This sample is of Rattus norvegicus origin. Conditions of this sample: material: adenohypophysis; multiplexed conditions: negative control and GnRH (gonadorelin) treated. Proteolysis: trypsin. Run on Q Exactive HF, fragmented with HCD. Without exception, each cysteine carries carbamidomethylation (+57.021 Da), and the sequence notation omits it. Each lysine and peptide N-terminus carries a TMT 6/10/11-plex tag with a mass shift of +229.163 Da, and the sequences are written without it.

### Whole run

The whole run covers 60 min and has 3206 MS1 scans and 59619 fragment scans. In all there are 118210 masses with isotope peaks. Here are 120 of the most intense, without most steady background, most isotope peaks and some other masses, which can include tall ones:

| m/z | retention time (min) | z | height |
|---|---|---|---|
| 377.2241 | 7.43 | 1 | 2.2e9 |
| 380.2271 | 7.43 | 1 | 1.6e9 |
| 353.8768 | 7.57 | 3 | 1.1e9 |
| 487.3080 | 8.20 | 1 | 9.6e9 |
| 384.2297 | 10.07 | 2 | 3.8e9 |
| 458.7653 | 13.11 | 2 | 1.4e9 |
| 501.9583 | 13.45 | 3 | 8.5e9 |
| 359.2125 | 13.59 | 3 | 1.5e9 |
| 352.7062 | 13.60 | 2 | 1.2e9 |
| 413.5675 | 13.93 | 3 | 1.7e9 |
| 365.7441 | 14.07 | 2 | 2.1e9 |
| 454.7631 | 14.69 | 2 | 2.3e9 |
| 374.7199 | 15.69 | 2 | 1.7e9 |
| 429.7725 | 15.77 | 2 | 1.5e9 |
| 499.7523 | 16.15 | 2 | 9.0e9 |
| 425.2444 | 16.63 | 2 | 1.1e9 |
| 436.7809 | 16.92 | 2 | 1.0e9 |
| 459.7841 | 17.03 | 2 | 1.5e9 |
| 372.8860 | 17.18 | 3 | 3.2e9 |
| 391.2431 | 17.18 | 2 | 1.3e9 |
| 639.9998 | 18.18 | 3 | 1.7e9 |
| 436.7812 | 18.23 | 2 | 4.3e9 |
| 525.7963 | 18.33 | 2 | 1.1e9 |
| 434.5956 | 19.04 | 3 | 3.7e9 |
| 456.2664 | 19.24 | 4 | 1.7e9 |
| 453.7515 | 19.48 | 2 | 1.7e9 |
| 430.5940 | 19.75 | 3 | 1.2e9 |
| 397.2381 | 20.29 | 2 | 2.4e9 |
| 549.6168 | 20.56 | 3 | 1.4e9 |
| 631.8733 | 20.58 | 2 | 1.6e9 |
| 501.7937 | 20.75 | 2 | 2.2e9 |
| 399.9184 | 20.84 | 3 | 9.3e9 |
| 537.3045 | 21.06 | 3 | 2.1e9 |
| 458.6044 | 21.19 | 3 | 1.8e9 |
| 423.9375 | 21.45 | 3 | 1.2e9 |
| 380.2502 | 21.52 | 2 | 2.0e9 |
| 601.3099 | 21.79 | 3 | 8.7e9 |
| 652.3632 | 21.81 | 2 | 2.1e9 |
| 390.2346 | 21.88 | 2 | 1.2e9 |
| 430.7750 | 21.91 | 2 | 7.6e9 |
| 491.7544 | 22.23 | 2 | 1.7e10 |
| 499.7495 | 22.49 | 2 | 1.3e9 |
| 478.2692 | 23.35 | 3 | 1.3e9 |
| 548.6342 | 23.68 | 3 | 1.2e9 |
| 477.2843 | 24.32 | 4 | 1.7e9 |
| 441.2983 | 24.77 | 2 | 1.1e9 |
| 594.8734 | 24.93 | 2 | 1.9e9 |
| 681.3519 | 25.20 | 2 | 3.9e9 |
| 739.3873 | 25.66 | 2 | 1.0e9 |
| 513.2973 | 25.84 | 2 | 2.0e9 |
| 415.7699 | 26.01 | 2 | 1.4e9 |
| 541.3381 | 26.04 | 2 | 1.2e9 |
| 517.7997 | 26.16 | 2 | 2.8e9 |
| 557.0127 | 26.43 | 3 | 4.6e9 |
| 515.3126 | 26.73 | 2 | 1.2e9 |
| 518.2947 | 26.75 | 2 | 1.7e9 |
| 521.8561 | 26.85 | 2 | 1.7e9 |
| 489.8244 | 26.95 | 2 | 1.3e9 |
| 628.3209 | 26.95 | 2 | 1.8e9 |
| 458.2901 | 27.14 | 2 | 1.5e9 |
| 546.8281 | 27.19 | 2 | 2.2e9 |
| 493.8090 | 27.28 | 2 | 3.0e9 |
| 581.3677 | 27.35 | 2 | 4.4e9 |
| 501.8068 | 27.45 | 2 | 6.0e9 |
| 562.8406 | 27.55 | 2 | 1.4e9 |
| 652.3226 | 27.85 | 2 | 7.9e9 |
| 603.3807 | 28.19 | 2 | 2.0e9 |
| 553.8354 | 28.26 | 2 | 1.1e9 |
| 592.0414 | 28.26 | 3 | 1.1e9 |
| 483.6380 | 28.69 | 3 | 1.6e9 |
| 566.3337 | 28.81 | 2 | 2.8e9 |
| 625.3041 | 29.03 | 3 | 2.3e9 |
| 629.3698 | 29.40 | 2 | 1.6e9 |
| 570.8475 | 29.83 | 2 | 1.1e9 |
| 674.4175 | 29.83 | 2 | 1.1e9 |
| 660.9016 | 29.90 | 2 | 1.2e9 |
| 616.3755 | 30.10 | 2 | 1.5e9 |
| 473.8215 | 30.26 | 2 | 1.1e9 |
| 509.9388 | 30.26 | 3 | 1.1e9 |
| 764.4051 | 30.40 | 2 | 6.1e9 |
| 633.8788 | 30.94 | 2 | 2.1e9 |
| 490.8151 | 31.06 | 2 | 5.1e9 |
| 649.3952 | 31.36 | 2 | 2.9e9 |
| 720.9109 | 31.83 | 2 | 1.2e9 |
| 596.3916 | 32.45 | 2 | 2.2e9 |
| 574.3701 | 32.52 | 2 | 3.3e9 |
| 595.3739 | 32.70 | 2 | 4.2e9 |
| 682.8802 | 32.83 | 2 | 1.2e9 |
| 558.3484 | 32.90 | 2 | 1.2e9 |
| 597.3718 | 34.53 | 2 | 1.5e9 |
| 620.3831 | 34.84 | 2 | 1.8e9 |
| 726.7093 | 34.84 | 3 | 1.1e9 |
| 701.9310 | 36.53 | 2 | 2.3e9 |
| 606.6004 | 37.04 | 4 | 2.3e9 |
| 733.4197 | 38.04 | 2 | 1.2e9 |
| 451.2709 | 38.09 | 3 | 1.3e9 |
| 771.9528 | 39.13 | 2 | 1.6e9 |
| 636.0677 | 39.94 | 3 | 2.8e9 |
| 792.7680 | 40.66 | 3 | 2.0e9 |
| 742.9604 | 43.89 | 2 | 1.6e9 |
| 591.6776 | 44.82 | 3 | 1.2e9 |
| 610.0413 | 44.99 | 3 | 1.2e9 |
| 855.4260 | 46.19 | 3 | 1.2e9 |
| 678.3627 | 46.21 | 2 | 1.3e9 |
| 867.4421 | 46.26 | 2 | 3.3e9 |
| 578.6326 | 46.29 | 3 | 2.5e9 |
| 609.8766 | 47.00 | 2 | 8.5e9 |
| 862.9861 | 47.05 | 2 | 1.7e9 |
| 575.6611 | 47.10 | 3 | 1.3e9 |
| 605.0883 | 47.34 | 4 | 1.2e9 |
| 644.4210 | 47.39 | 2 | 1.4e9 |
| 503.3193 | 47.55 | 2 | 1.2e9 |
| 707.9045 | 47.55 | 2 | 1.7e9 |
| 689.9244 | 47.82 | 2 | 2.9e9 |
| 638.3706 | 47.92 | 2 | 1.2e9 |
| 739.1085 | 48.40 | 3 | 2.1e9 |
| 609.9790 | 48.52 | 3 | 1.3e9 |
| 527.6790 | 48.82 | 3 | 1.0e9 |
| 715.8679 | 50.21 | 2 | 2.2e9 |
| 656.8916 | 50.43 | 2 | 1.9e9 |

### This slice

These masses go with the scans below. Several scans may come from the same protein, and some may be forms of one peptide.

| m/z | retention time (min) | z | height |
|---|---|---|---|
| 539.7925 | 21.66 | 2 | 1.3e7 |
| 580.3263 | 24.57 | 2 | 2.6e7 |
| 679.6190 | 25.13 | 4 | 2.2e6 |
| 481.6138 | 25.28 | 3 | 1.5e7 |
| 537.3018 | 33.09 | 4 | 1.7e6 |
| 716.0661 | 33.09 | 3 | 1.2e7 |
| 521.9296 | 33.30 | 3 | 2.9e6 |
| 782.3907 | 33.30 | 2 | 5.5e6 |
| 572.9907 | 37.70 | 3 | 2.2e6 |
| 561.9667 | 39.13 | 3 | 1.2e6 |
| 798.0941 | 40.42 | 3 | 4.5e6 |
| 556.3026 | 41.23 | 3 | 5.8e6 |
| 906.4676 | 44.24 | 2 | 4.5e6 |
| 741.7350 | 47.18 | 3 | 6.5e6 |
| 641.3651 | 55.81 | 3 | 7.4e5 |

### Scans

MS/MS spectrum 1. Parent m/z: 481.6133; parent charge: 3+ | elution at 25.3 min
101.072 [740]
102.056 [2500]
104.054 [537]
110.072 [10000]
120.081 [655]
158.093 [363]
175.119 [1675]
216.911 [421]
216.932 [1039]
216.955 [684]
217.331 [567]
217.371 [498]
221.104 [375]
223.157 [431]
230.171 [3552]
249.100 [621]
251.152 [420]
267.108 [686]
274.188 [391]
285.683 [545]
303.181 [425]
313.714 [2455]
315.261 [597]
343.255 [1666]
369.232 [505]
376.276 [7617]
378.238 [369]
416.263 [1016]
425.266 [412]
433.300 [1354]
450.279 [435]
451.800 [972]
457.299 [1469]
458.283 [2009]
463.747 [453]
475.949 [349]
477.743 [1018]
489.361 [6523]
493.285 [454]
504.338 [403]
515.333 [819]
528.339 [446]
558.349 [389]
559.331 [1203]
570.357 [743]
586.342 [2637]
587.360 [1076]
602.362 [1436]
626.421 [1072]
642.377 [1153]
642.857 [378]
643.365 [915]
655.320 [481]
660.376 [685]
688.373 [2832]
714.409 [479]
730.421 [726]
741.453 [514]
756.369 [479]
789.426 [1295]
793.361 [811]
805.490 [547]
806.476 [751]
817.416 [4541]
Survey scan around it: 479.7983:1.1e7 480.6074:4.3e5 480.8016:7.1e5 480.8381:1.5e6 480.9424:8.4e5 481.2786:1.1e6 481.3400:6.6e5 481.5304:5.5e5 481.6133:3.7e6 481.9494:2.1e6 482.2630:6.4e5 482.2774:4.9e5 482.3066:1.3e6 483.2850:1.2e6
Interpreted peaks:
mz,ion
376.28,y1 +K
489.36,y2 +L
626.42,y3 +H
313.71,y3(2+)
378.24,y4(2+) +E
493.29,y6(2+) +TE
343.26,b1 +L
458.28,b2 +D
559.33,b3 +T
688.37,b4 +E
817.42,b5 +E
477.74,b6(2+) +H
369.23,y4-H2O(2+)
315.26,a1
660.38,a4
789.43,a5
223.16,internal HL-CO
249.10,internal EH-H2O
251.15,internal HL
267.11,internal EH
102.06,imm(E)
110.07,imm(H)
230.17,cleaved tag
Proposed peptides:
#1 LDTEEHLK [0.99]
Source protein: Polyribonucleotide nucleotidyltransferase 1, mitochondrial (Pnpt1, G3V6G7)

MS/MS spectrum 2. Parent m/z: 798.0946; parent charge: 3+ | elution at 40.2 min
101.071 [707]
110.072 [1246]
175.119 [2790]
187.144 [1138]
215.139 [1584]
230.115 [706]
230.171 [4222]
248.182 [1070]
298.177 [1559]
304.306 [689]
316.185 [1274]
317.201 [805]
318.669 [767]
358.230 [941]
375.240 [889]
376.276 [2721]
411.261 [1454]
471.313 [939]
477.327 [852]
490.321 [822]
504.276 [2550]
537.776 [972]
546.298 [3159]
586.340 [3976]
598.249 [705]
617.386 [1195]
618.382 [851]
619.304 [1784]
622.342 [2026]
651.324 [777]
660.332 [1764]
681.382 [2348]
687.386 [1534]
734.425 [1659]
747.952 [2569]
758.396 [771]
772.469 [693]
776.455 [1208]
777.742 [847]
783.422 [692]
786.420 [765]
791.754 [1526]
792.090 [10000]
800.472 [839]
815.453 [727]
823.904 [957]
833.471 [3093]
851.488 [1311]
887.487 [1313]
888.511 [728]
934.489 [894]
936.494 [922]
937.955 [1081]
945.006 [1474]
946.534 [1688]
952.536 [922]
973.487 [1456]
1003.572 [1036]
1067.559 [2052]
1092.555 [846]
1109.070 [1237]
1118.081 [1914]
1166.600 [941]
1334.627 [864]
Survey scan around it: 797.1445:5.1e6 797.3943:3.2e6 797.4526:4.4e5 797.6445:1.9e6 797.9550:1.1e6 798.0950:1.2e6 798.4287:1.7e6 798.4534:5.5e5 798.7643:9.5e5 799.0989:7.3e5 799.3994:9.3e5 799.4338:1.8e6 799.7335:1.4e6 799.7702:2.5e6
Interpreted peaks:
mz,ion
175.12,y1 +R
375.24,y3 +SL
786.42,y6 +E[+21.9819]FI
471.31,b2 +IQ
687.39,b4 +ES
617.39,y5-H2O
792.09,precursor-H2O(3+)
101.07,imm(Q)
230.17,cleaved tag
Proposed peptides:
#1 IQESEVFRVTSTEFISLR with a sodium ion in place of a proton (+21.982 Da) (unlocalised) [0.30]
Source protein: Synaptojanin-1 (Synj1, Q62910), if the peptide is right

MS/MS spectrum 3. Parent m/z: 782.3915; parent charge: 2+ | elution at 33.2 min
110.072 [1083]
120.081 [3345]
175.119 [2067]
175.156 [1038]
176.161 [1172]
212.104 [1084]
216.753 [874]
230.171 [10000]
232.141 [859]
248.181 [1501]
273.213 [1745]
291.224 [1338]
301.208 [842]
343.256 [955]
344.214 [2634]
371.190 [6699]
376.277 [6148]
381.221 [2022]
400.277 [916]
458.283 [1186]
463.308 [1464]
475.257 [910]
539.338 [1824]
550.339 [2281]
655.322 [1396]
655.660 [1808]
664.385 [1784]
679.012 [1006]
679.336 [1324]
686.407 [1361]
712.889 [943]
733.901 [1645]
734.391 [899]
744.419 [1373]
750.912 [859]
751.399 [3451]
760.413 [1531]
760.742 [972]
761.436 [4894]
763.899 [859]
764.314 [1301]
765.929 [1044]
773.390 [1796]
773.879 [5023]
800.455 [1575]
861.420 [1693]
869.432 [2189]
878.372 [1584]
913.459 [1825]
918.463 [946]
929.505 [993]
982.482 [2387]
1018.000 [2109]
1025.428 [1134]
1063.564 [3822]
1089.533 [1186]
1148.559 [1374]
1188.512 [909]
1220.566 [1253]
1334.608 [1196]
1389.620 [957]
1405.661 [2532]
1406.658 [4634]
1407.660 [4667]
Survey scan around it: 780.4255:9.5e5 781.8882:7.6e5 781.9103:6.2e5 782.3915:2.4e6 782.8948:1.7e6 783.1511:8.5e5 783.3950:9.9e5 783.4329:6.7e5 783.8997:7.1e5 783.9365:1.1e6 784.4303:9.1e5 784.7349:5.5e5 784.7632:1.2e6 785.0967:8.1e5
Interpreted peaks:
mz,ion
376.28,y1 +K
539.34,y2 +Y
686.41,y3 +F
800.46,y4 +N
929.51,y5 +E
1089.53,y6 +C
1220.57,y7 +M
344.21,b1 +N
475.26,b2 +M
764.31,b4 +CE
878.37,b5 +N
1025.43,b6 +F
1188.51,b7 +Y
773.39,precursor-H2O(2+)
773.88,precursor-NH3(2+)
120.08,imm(F)
230.17,cleaved tag
Proposed peptides:
#1 NMCENFYK [0.99]
Source protein: Synaptojanin-1 (Synj1, Q62910)

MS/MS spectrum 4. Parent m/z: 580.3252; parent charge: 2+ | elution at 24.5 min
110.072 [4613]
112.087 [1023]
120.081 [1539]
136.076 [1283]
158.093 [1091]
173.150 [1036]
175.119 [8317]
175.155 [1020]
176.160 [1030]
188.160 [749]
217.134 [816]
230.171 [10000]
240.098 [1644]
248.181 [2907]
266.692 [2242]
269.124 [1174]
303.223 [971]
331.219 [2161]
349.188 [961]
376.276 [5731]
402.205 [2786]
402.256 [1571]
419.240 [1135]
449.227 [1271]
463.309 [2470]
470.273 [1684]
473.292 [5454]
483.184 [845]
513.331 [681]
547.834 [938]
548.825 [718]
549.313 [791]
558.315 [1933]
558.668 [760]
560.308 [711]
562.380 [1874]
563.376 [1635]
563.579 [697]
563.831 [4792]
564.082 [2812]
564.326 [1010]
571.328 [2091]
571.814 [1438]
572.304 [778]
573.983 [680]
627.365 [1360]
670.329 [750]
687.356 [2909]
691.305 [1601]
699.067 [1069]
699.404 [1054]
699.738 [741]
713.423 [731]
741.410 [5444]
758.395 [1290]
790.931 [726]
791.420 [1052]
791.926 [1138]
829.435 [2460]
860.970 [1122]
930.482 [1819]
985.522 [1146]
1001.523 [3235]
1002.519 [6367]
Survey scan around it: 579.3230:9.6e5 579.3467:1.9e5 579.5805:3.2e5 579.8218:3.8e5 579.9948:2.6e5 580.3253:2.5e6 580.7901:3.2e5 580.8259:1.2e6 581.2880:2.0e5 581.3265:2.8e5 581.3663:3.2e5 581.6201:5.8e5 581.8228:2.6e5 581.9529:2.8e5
Interpreted peaks:
mz,ion
175.12,y1 +R
419.24,y3 +PF
687.36,y6 +PGN
758.40,y7 +A
829.44,y8 +A
331.22,b1 +T
402.26,b2 +A
473.29,b3 +A
627.37,b5 +PG
741.41,b6 +N
158.09,y1-NH3
670.33,y6-NH3
303.22,a1
571.81,precursor-NH3(2+)
269.12,internal PGN
112.09,imm(R-NH3)
120.08,imm(F)
230.17,cleaved tag
Proposed peptides:
#1 TAAPGNPFR [0.99]
Source protein: Synaptojanin-1 (Synj1, Q62910)

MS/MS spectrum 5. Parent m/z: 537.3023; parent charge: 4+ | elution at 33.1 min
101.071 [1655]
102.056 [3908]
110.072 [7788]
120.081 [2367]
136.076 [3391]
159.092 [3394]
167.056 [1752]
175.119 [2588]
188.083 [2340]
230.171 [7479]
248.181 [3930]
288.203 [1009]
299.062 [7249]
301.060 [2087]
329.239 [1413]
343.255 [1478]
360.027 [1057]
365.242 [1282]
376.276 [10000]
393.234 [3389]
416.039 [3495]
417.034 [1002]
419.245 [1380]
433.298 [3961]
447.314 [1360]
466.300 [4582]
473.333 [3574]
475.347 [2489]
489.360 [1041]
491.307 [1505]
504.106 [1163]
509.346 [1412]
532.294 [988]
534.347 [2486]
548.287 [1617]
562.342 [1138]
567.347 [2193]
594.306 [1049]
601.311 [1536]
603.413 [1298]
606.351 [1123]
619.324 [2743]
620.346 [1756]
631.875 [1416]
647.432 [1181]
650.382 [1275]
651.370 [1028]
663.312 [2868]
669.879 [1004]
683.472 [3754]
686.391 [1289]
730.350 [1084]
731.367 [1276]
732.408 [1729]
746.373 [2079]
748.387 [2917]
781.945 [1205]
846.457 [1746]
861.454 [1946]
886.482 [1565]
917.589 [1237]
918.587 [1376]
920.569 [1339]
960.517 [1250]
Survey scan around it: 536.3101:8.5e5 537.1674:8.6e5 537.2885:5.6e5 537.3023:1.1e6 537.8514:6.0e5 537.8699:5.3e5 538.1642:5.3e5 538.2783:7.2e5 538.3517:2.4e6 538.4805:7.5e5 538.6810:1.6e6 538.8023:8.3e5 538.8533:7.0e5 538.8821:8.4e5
Interpreted peaks:
mz,ion
376.28,y1 +K
475.35,y2 +V
603.41,y3 +Q
532.29,b3 +SSQ
619.32,b4 +S
732.41,b5 +L
601.31,b4-H2O
101.07,imm(Q)
230.17,cleaved tag
Proposed peptides:
#1 SSQSLPSDSSPQLQVK [0.90]
Source protein: a variant or close relative of Synaptojanin-1 (Synj1, Q62910)

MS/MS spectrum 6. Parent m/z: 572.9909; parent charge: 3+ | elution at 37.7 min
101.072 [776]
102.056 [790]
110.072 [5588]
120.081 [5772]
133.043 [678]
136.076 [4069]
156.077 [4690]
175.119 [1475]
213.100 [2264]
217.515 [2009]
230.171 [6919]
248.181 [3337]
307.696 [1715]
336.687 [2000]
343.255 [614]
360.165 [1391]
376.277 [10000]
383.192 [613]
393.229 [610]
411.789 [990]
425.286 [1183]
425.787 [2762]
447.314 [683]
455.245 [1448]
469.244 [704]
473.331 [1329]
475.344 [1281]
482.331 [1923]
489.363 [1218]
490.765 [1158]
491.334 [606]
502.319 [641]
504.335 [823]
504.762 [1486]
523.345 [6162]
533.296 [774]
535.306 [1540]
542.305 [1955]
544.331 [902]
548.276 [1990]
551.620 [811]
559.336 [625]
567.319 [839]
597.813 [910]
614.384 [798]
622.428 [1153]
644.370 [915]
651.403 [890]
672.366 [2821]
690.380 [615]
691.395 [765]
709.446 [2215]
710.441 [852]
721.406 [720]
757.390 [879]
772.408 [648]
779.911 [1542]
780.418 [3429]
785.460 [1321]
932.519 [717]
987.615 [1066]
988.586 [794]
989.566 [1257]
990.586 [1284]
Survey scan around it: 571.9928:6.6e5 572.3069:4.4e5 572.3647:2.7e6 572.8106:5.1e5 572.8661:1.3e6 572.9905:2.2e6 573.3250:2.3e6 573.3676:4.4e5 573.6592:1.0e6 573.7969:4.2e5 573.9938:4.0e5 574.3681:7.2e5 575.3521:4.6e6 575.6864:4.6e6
Interpreted peaks:
mz,ion
376.28,y1 +K
523.35,y2 +F
709.45,y4 +SV
343.26,b1 +L
614.38,b3 +RD
307.70,b3(2+)
469.24,b5(2+) +CY
504.76,b6(2+) +A
548.28,b7(2+) +S
597.81,b8(2+) +V
482.33,b2-NH3
757.39,b4-NH3
567.32,precursor-NH3(3+)
120.08,imm(F)
133.04,imm(C(cam))
136.08,imm(Y)
230.17,cleaved tag
Proposed peptides:
#1 LRDCYASVFK [0.99]
Source protein: CTP synthase 2 (Ctps2, Q5U2N0)

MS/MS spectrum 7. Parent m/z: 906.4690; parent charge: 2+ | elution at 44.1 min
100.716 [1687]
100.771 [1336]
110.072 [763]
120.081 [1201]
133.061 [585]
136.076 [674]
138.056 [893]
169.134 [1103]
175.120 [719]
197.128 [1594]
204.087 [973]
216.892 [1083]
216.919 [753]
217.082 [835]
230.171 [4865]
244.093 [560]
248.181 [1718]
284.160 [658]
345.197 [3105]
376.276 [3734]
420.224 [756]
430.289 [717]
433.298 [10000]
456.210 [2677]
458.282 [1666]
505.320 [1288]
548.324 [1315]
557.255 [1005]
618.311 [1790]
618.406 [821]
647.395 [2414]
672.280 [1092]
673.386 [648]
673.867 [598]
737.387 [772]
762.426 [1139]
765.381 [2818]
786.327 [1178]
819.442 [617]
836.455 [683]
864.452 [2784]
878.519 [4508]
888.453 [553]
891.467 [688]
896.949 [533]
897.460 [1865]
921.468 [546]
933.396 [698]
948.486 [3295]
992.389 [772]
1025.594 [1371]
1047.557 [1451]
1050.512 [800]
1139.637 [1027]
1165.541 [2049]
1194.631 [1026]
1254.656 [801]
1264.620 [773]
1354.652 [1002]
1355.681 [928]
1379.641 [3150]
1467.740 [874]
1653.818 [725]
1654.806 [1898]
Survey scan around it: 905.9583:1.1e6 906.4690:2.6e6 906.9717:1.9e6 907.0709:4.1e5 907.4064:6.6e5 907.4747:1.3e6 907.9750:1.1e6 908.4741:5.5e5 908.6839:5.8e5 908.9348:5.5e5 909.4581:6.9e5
Interpreted peaks:
mz,ion
376.28,y1 +K
433.30,y2 +G
548.32,y3 +D
647.40,y4 +V
762.43,y5 +D
891.47,y6 +E
948.49,y7 +G
1047.56,y8 +V
1194.63,y9 +F
1354.65,y10 +C
1467.74,y11 +L
345.20,b1 +D
458.28,b2 +L
618.31,b3 +C
765.38,b4 +F
864.45,b5 +V
921.47,b6 +G
1050.51,b7 +E
1165.54,b8 +D
1264.62,b9 +V
1379.64,b10 +D
430.29,a2
737.39,a4
836.46,a5
897.46,precursor-H2O(2+)
120.08,imm(F)
230.17,cleaved tag
Proposed peptides:
#1 DLCFVGEDVDGK [0.99]
Source protein: CTP synthase 2 (Ctps2, Q5U2N0)

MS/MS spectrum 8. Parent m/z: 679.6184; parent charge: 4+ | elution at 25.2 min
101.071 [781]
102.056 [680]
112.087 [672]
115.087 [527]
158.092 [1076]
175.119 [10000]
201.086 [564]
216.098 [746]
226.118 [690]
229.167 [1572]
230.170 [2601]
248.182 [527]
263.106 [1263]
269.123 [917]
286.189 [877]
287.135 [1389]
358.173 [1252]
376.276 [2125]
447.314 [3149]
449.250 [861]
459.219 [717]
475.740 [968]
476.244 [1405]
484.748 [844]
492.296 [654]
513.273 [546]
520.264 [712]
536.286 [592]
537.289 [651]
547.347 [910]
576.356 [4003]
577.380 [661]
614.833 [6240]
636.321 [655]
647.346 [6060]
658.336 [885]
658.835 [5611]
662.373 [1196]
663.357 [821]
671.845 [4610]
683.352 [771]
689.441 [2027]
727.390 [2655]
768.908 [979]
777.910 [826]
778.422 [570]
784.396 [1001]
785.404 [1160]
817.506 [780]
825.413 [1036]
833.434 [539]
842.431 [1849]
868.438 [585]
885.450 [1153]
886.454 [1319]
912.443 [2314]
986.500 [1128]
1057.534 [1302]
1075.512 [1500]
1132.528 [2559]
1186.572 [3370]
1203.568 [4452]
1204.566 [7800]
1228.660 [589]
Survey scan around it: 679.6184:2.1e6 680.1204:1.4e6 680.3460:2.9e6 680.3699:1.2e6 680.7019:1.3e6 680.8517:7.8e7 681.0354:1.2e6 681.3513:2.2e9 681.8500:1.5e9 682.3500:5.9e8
Interpreted peaks:
mz,ion
376.28,y1 +K
447.31,y2 +A
576.36,y3 +E
689.44,y4 +L
817.51,y5 +Q
1228.66,b7
614.83,b7(2+)
663.36,b8(2+) +P
727.39,b9(2+) +Q
777.91,b10(2+) +T
842.43,b11(2+) +E
768.91,b10-H2O(2+)
833.43,b11-H2O(2+)
101.07,imm(Q)
102.06,imm(E)
230.17,cleaved tag
Proposed peptides:
#1 KGPENEDPQTESQQLEAK [0.99]
Source protein: BAG family molecular chaperone regulator 3 (Bag3, A6IA08)

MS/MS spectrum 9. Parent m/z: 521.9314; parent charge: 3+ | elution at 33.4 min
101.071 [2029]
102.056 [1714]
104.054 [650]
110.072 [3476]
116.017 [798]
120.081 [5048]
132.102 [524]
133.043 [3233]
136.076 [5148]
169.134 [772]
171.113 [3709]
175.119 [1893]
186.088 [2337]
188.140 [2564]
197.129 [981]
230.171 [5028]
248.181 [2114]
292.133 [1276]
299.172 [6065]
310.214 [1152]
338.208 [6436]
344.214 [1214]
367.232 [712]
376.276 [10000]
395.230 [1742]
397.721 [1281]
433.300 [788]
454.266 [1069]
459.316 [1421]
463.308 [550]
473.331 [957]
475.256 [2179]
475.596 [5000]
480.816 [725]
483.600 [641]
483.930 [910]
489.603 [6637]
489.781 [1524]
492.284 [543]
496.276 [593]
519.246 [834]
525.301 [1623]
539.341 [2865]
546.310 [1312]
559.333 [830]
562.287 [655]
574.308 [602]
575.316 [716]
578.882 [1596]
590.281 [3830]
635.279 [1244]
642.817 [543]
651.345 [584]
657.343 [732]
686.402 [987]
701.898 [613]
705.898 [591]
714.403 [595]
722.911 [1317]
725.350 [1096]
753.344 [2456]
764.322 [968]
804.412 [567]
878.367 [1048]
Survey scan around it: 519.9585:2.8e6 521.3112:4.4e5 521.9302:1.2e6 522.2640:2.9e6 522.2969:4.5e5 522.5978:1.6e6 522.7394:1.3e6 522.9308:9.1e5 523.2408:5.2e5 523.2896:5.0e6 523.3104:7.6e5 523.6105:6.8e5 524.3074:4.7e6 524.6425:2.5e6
Same neutral mass as scan 3, at another charge and at about the same time. Shared peaks include scan 3's b1, b2, b4, b5, y1, y2 and y3.
Interpreted peaks:
mz,ion
376.28,y1 +K
539.34,y2 +Y
686.40,y3 +F
344.21,b1 +N
475.26,b2 +M
635.28,b3 +C
764.32,b4 +E
878.37,b5 +N
102.06,imm(E)
104.05,imm(M)
120.08,imm(F)
133.04,imm(C(cam))
136.08,imm(Y)
230.17,cleaved tag
Proposed peptides:
#1 NMCENFYK [0.99]
Source protein: Synaptojanin-1 (Synj1, Q62910)

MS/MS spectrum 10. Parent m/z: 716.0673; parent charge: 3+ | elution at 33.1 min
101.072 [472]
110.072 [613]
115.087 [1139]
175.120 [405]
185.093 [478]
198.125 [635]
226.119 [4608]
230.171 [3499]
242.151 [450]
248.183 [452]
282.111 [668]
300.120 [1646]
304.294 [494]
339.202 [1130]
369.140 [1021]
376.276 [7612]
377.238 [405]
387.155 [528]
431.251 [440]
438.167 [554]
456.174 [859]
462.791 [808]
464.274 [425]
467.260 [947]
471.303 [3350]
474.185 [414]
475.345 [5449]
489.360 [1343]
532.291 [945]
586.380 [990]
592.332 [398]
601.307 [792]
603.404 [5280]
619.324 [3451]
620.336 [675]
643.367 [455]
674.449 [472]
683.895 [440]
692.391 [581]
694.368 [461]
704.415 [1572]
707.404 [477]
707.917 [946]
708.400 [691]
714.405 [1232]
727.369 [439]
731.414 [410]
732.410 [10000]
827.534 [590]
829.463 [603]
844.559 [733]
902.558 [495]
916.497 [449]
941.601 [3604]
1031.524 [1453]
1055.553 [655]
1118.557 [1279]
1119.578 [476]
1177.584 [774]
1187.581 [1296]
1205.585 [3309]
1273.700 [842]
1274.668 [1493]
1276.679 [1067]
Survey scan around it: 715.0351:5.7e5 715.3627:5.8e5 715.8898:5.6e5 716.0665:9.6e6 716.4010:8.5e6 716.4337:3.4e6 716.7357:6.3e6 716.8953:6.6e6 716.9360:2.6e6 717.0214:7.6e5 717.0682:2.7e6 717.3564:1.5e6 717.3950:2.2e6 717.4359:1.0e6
Same neutral mass as scan 5, in a different charge state and at about the same time. Shared peaks include that scan's b3, b4, b5, y1, y2 and y3.
Interpreted peaks:
mz,ion
376.28,y1 +K
475.35,y2 +V
603.40,y3 +Q
941.60,y6 +PQL
471.30,y6(2+)
532.29,b3 +SSQ
619.32,b4 +S
732.41,b5 +L
829.46,b6 +P
916.50,b7 +S
1031.52,b8 +D
1118.56,b9 +S
1205.59,b10 +S
586.38,y3-NH3
462.79,y6-NH3(2+)
714.41,b5-H2O
1187.58,b10-H2O
704.42,a5
1177.58,a10
185.09,internal PS
198.13,internal PQ-CO
226.12,internal PQ
242.15,internal QL
282.11,internal PSD-H2O
300.12,internal PSD
339.20,internal PQL
387.16,internal PSDS
467.26,internal PQLQ
474.19,internal PSDSS
101.07,imm(Q)
230.17,cleaved tag
Proposed peptides:
#1 SSQSLPSDSSPQLQVK [0.99]
Source protein: a variant or close relative of Synaptojanin-1 (Synj1, Q62910)

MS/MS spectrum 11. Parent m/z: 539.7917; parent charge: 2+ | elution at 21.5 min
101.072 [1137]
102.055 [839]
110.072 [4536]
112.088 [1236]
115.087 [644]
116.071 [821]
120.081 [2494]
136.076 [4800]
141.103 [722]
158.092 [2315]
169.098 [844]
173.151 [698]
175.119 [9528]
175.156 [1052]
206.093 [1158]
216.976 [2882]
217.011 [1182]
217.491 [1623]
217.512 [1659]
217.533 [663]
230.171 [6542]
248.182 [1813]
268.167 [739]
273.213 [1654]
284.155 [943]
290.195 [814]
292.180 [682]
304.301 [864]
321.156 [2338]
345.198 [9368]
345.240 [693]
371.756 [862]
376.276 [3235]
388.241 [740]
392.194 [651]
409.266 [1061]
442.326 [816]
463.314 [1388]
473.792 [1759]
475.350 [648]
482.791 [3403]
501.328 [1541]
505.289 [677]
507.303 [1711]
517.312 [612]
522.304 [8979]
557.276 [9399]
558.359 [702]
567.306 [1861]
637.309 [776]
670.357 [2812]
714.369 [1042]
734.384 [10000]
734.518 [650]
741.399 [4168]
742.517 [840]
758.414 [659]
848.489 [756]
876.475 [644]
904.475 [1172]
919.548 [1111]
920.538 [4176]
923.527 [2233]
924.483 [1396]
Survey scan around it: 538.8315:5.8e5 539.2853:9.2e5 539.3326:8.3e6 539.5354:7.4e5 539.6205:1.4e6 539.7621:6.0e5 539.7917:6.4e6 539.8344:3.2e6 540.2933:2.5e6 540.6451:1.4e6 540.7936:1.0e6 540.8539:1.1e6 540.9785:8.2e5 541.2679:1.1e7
Interpreted peaks:
mz,ion
175.12,y1 +R
522.30,y4 +IAY
734.38,y6 +PD
345.20,b1 +D
557.28,b3 +PD
670.36,b4 +I
741.40,b5 +A
158.09,y1-NH3
321.16,y2-NH3
392.19,y3-NH3
112.09,imm(R-NH3)
136.08,imm(Y)
230.17,cleaved tag
Proposed peptides:
#1 DPDIAYR [0.60]
Source protein: Collagen alpha-1(XI) chain (Col11a1, P20909), if the peptide is right

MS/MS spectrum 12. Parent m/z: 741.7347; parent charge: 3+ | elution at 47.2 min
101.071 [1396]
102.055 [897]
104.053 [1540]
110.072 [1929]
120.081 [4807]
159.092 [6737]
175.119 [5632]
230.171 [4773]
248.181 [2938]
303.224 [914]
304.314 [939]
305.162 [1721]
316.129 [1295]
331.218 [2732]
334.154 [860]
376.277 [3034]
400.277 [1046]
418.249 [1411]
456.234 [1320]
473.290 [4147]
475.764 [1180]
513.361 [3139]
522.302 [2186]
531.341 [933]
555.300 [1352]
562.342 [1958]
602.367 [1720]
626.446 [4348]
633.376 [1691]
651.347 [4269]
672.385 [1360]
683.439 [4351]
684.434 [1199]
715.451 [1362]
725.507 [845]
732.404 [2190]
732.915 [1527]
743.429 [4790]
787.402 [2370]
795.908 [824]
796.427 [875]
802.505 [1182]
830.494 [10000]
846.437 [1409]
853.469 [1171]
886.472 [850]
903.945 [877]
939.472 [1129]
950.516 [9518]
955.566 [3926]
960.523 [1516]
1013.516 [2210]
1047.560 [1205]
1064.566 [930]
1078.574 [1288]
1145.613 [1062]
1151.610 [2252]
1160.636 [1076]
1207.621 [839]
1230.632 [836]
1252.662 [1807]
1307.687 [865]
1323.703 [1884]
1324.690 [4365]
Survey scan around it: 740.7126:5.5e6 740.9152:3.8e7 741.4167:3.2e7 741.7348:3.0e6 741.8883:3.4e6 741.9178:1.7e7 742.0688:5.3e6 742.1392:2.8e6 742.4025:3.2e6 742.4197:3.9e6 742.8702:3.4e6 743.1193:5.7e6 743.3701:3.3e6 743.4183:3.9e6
Interpreted peaks:
mz,ion
175.12,y1 +R
456.23,y4 +GSH
555.30,y5 +V
796.43,y7 +LQ
853.47,y8 +G
950.52,y9 +P
475.76,y9(2+)
1078.57,y10 +Q
1207.62,y11 +E
473.29,b3 +GSV
683.44,b5 +PL
830.49,b6 +F
1145.61,b8 +WE
802.51,a6
101.07,imm(Q)
102.06,imm(E)
110.07,imm(H)
120.08,imm(F)
159.09,imm(W)
230.17,cleaved tag
Proposed peptides:
#1 GSVPLFWEQPGLQVGSHR [0.99]
Source protein: Synaptojanin-1 (Synj1, Q62910)
Likely co-fragmented peptide: TSLALDESLFR/2 at m/z 740.91, with b2 418.25, y4 522.30, b4 602.37, y5 651.35, b5 715.45

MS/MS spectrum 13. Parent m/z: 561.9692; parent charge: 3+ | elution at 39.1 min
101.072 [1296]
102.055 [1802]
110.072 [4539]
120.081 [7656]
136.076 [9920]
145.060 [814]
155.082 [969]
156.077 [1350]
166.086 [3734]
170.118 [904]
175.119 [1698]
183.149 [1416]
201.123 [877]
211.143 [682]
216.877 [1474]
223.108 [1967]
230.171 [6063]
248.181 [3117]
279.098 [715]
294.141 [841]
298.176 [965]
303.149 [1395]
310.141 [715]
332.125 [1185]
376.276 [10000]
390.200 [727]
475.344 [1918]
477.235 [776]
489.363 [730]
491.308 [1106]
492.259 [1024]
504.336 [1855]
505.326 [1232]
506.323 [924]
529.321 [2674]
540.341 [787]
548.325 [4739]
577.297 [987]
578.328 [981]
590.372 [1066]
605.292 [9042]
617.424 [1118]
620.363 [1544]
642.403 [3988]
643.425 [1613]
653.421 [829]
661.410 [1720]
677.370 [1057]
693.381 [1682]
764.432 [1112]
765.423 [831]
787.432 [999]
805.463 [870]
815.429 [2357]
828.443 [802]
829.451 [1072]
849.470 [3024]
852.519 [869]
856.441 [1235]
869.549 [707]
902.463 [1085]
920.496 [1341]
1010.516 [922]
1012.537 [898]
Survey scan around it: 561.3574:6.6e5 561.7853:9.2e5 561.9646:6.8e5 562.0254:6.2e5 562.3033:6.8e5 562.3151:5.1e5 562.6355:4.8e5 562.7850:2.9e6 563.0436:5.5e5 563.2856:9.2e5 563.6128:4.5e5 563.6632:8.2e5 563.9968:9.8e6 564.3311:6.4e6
Interpreted peaks:
mz,ion
376.28,y1 +K
491.31,y2 +D
548.33,y3 +G
677.37,y4 +E
529.32,b3 +LGE
642.40,b4 +L
805.46,b5 +Y
920.50,b6 +D
102.06,imm(E)
136.08,imm(Y)
230.17,cleaved tag
Proposed peptides:
#1 LGELYDSEGDK [0.99]
Source protein: Intraflagellar transport 88 (Ift88, A0A096MK92)

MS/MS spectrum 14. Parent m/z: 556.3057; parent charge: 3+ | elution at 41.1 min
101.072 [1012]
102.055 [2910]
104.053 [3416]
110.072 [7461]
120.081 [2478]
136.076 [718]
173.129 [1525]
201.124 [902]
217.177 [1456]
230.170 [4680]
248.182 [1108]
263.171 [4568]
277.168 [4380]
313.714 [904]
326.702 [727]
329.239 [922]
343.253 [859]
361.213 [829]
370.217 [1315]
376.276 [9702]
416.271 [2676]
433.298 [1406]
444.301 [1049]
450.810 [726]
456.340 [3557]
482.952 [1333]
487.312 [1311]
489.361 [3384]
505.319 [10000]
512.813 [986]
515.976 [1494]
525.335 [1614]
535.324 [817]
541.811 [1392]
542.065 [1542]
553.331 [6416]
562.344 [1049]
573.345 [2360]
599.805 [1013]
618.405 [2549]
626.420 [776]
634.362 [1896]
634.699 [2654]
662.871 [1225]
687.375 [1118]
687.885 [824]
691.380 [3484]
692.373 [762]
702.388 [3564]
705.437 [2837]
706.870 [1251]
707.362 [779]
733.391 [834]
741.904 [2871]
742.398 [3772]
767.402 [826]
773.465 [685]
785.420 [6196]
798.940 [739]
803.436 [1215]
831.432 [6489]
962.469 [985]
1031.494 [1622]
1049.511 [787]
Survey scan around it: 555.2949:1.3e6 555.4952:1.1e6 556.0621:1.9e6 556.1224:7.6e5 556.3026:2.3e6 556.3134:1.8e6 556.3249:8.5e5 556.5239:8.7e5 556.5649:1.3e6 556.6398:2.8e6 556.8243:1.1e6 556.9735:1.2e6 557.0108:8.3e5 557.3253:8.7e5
Interpreted peaks:
mz,ion
376.28,y1 +K
505.32,y2 +E
618.41,y3 +L
705.44,y4 +S
444.30,b2 +TL
573.35,b3 +E
702.39,b4 +E
831.43,b5 +E
962.47,b6 +M
1049.51,b7 +S
487.31,y2-H2O
1031.49,b7-H2O
803.44,a5
102.06,imm(E)
104.05,imm(M)
230.17,cleaved tag
Proposed peptides:
#1 TLEEEMSLEK [0.99]
Source protein: Synaptojanin-1 (Synj1, Q62910)

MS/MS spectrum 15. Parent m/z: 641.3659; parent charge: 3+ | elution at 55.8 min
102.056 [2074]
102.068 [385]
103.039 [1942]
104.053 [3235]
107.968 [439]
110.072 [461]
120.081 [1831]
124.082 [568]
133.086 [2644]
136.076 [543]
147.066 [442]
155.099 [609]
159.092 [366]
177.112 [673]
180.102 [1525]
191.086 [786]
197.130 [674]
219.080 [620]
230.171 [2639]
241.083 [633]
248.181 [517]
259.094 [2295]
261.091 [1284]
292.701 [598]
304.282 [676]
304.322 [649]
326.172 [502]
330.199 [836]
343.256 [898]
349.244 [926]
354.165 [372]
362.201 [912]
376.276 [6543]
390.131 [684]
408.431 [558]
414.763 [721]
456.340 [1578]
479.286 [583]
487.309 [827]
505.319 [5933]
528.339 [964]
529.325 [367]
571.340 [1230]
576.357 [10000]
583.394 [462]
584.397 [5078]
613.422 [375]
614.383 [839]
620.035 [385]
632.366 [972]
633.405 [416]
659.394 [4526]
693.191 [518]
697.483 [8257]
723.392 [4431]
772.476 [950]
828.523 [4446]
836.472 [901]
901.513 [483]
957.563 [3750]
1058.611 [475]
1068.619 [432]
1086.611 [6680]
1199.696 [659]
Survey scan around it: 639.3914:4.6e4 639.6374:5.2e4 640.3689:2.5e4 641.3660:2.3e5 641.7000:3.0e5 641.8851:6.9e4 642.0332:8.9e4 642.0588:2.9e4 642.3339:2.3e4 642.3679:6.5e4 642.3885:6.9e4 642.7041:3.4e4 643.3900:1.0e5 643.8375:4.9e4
Interpreted peaks:
mz,ion
376.28,y1 +K
505.32,y2 +E
576.36,y3 +A
723.39,y4 +M[+15.9949]
362.20,y4(2+)
836.47,y5 +I
343.26,b1 +L
456.34,b2 +I
584.40,b3 +Q
697.48,b4 +L
828.52,b5 +M
957.56,b6 +E
1086.61,b7 +E
1199.70,b8 +I
487.31,y2-H2O
659.39,y4-CH4SO
330.20,y4-CH4SO(2+)
772.48,y5-CH4SO
1058.61,a7
620.04,precursor-CH4SO(3+)
191.09,internal M[+15.9949]A-CO
219.08,internal M[+15.9949]A
241.08,internal EE-H2O
259.09,internal EE
261.09,internal ME
390.13,internal MEE
102.06,imm(E)
104.05,imm(M)
230.17,cleaved tag
Proposed peptides:
#1 LIQLMEEIM[+15.9949]AEK [0.99]
Source protein: RNA helicase (Ddx17, A6HSS3)

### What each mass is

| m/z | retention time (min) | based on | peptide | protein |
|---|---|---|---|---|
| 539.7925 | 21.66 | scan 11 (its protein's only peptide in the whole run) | DPDIAYR (uncertain) | Col11a1, if the peptide is right (rests on one peptide) |
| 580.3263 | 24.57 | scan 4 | TAAPGNPFR | Synj1 |
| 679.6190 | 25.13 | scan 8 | KGPENEDPQTESQQLEAK | Bag3 |
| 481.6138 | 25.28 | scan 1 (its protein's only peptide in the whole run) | LDTEEHLK | Pnpt1 (rests on one peptide) |
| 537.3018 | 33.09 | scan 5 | SSQSLPSDSSPQLQVK | a variant or close relative of Synj1 |
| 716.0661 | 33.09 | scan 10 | SSQSLPSDSSPQLQVK | a variant or close relative of Synj1 |
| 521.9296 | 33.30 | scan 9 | NMCENFYK | Synj1 |
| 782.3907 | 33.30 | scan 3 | NMCENFYK | Synj1 |
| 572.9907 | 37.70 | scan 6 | LRDCYASVFK | Ctps2 |
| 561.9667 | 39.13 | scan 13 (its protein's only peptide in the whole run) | LGELYDSEGDK | Ift88 (rests on one peptide) |
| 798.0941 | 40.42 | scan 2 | IQESEVFRVTSTEFISLR, carrying a sodium ion in place of a proton (+21.982 Da) at an undetermined site (only a guess) | Synj1, if the peptide is right |
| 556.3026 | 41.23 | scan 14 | TLEEEMSLEK | Synj1 |
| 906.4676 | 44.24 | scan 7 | DLCFVGEDVDGK | Ctps2 |
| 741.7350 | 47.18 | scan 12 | GSVPLFWEQPGLQVGSHR | Synj1 |
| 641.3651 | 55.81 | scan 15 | LIQLMEEIM[+15.9949]AEK | Ddx17 |

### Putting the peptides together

- Scans 3, 4, 5, 9, 10, 12 and 14: 5 peptides of Synaptojanin-1 (Synj1, Q62910) or of its close relatives. Scan 2 may belong here too.
- Scans 6 and 7: 2 peptides of CTP synthase 2 (Ctps2, Q5U2N0). These scans cover residues 310-319 and 496-507 of its 586 residues.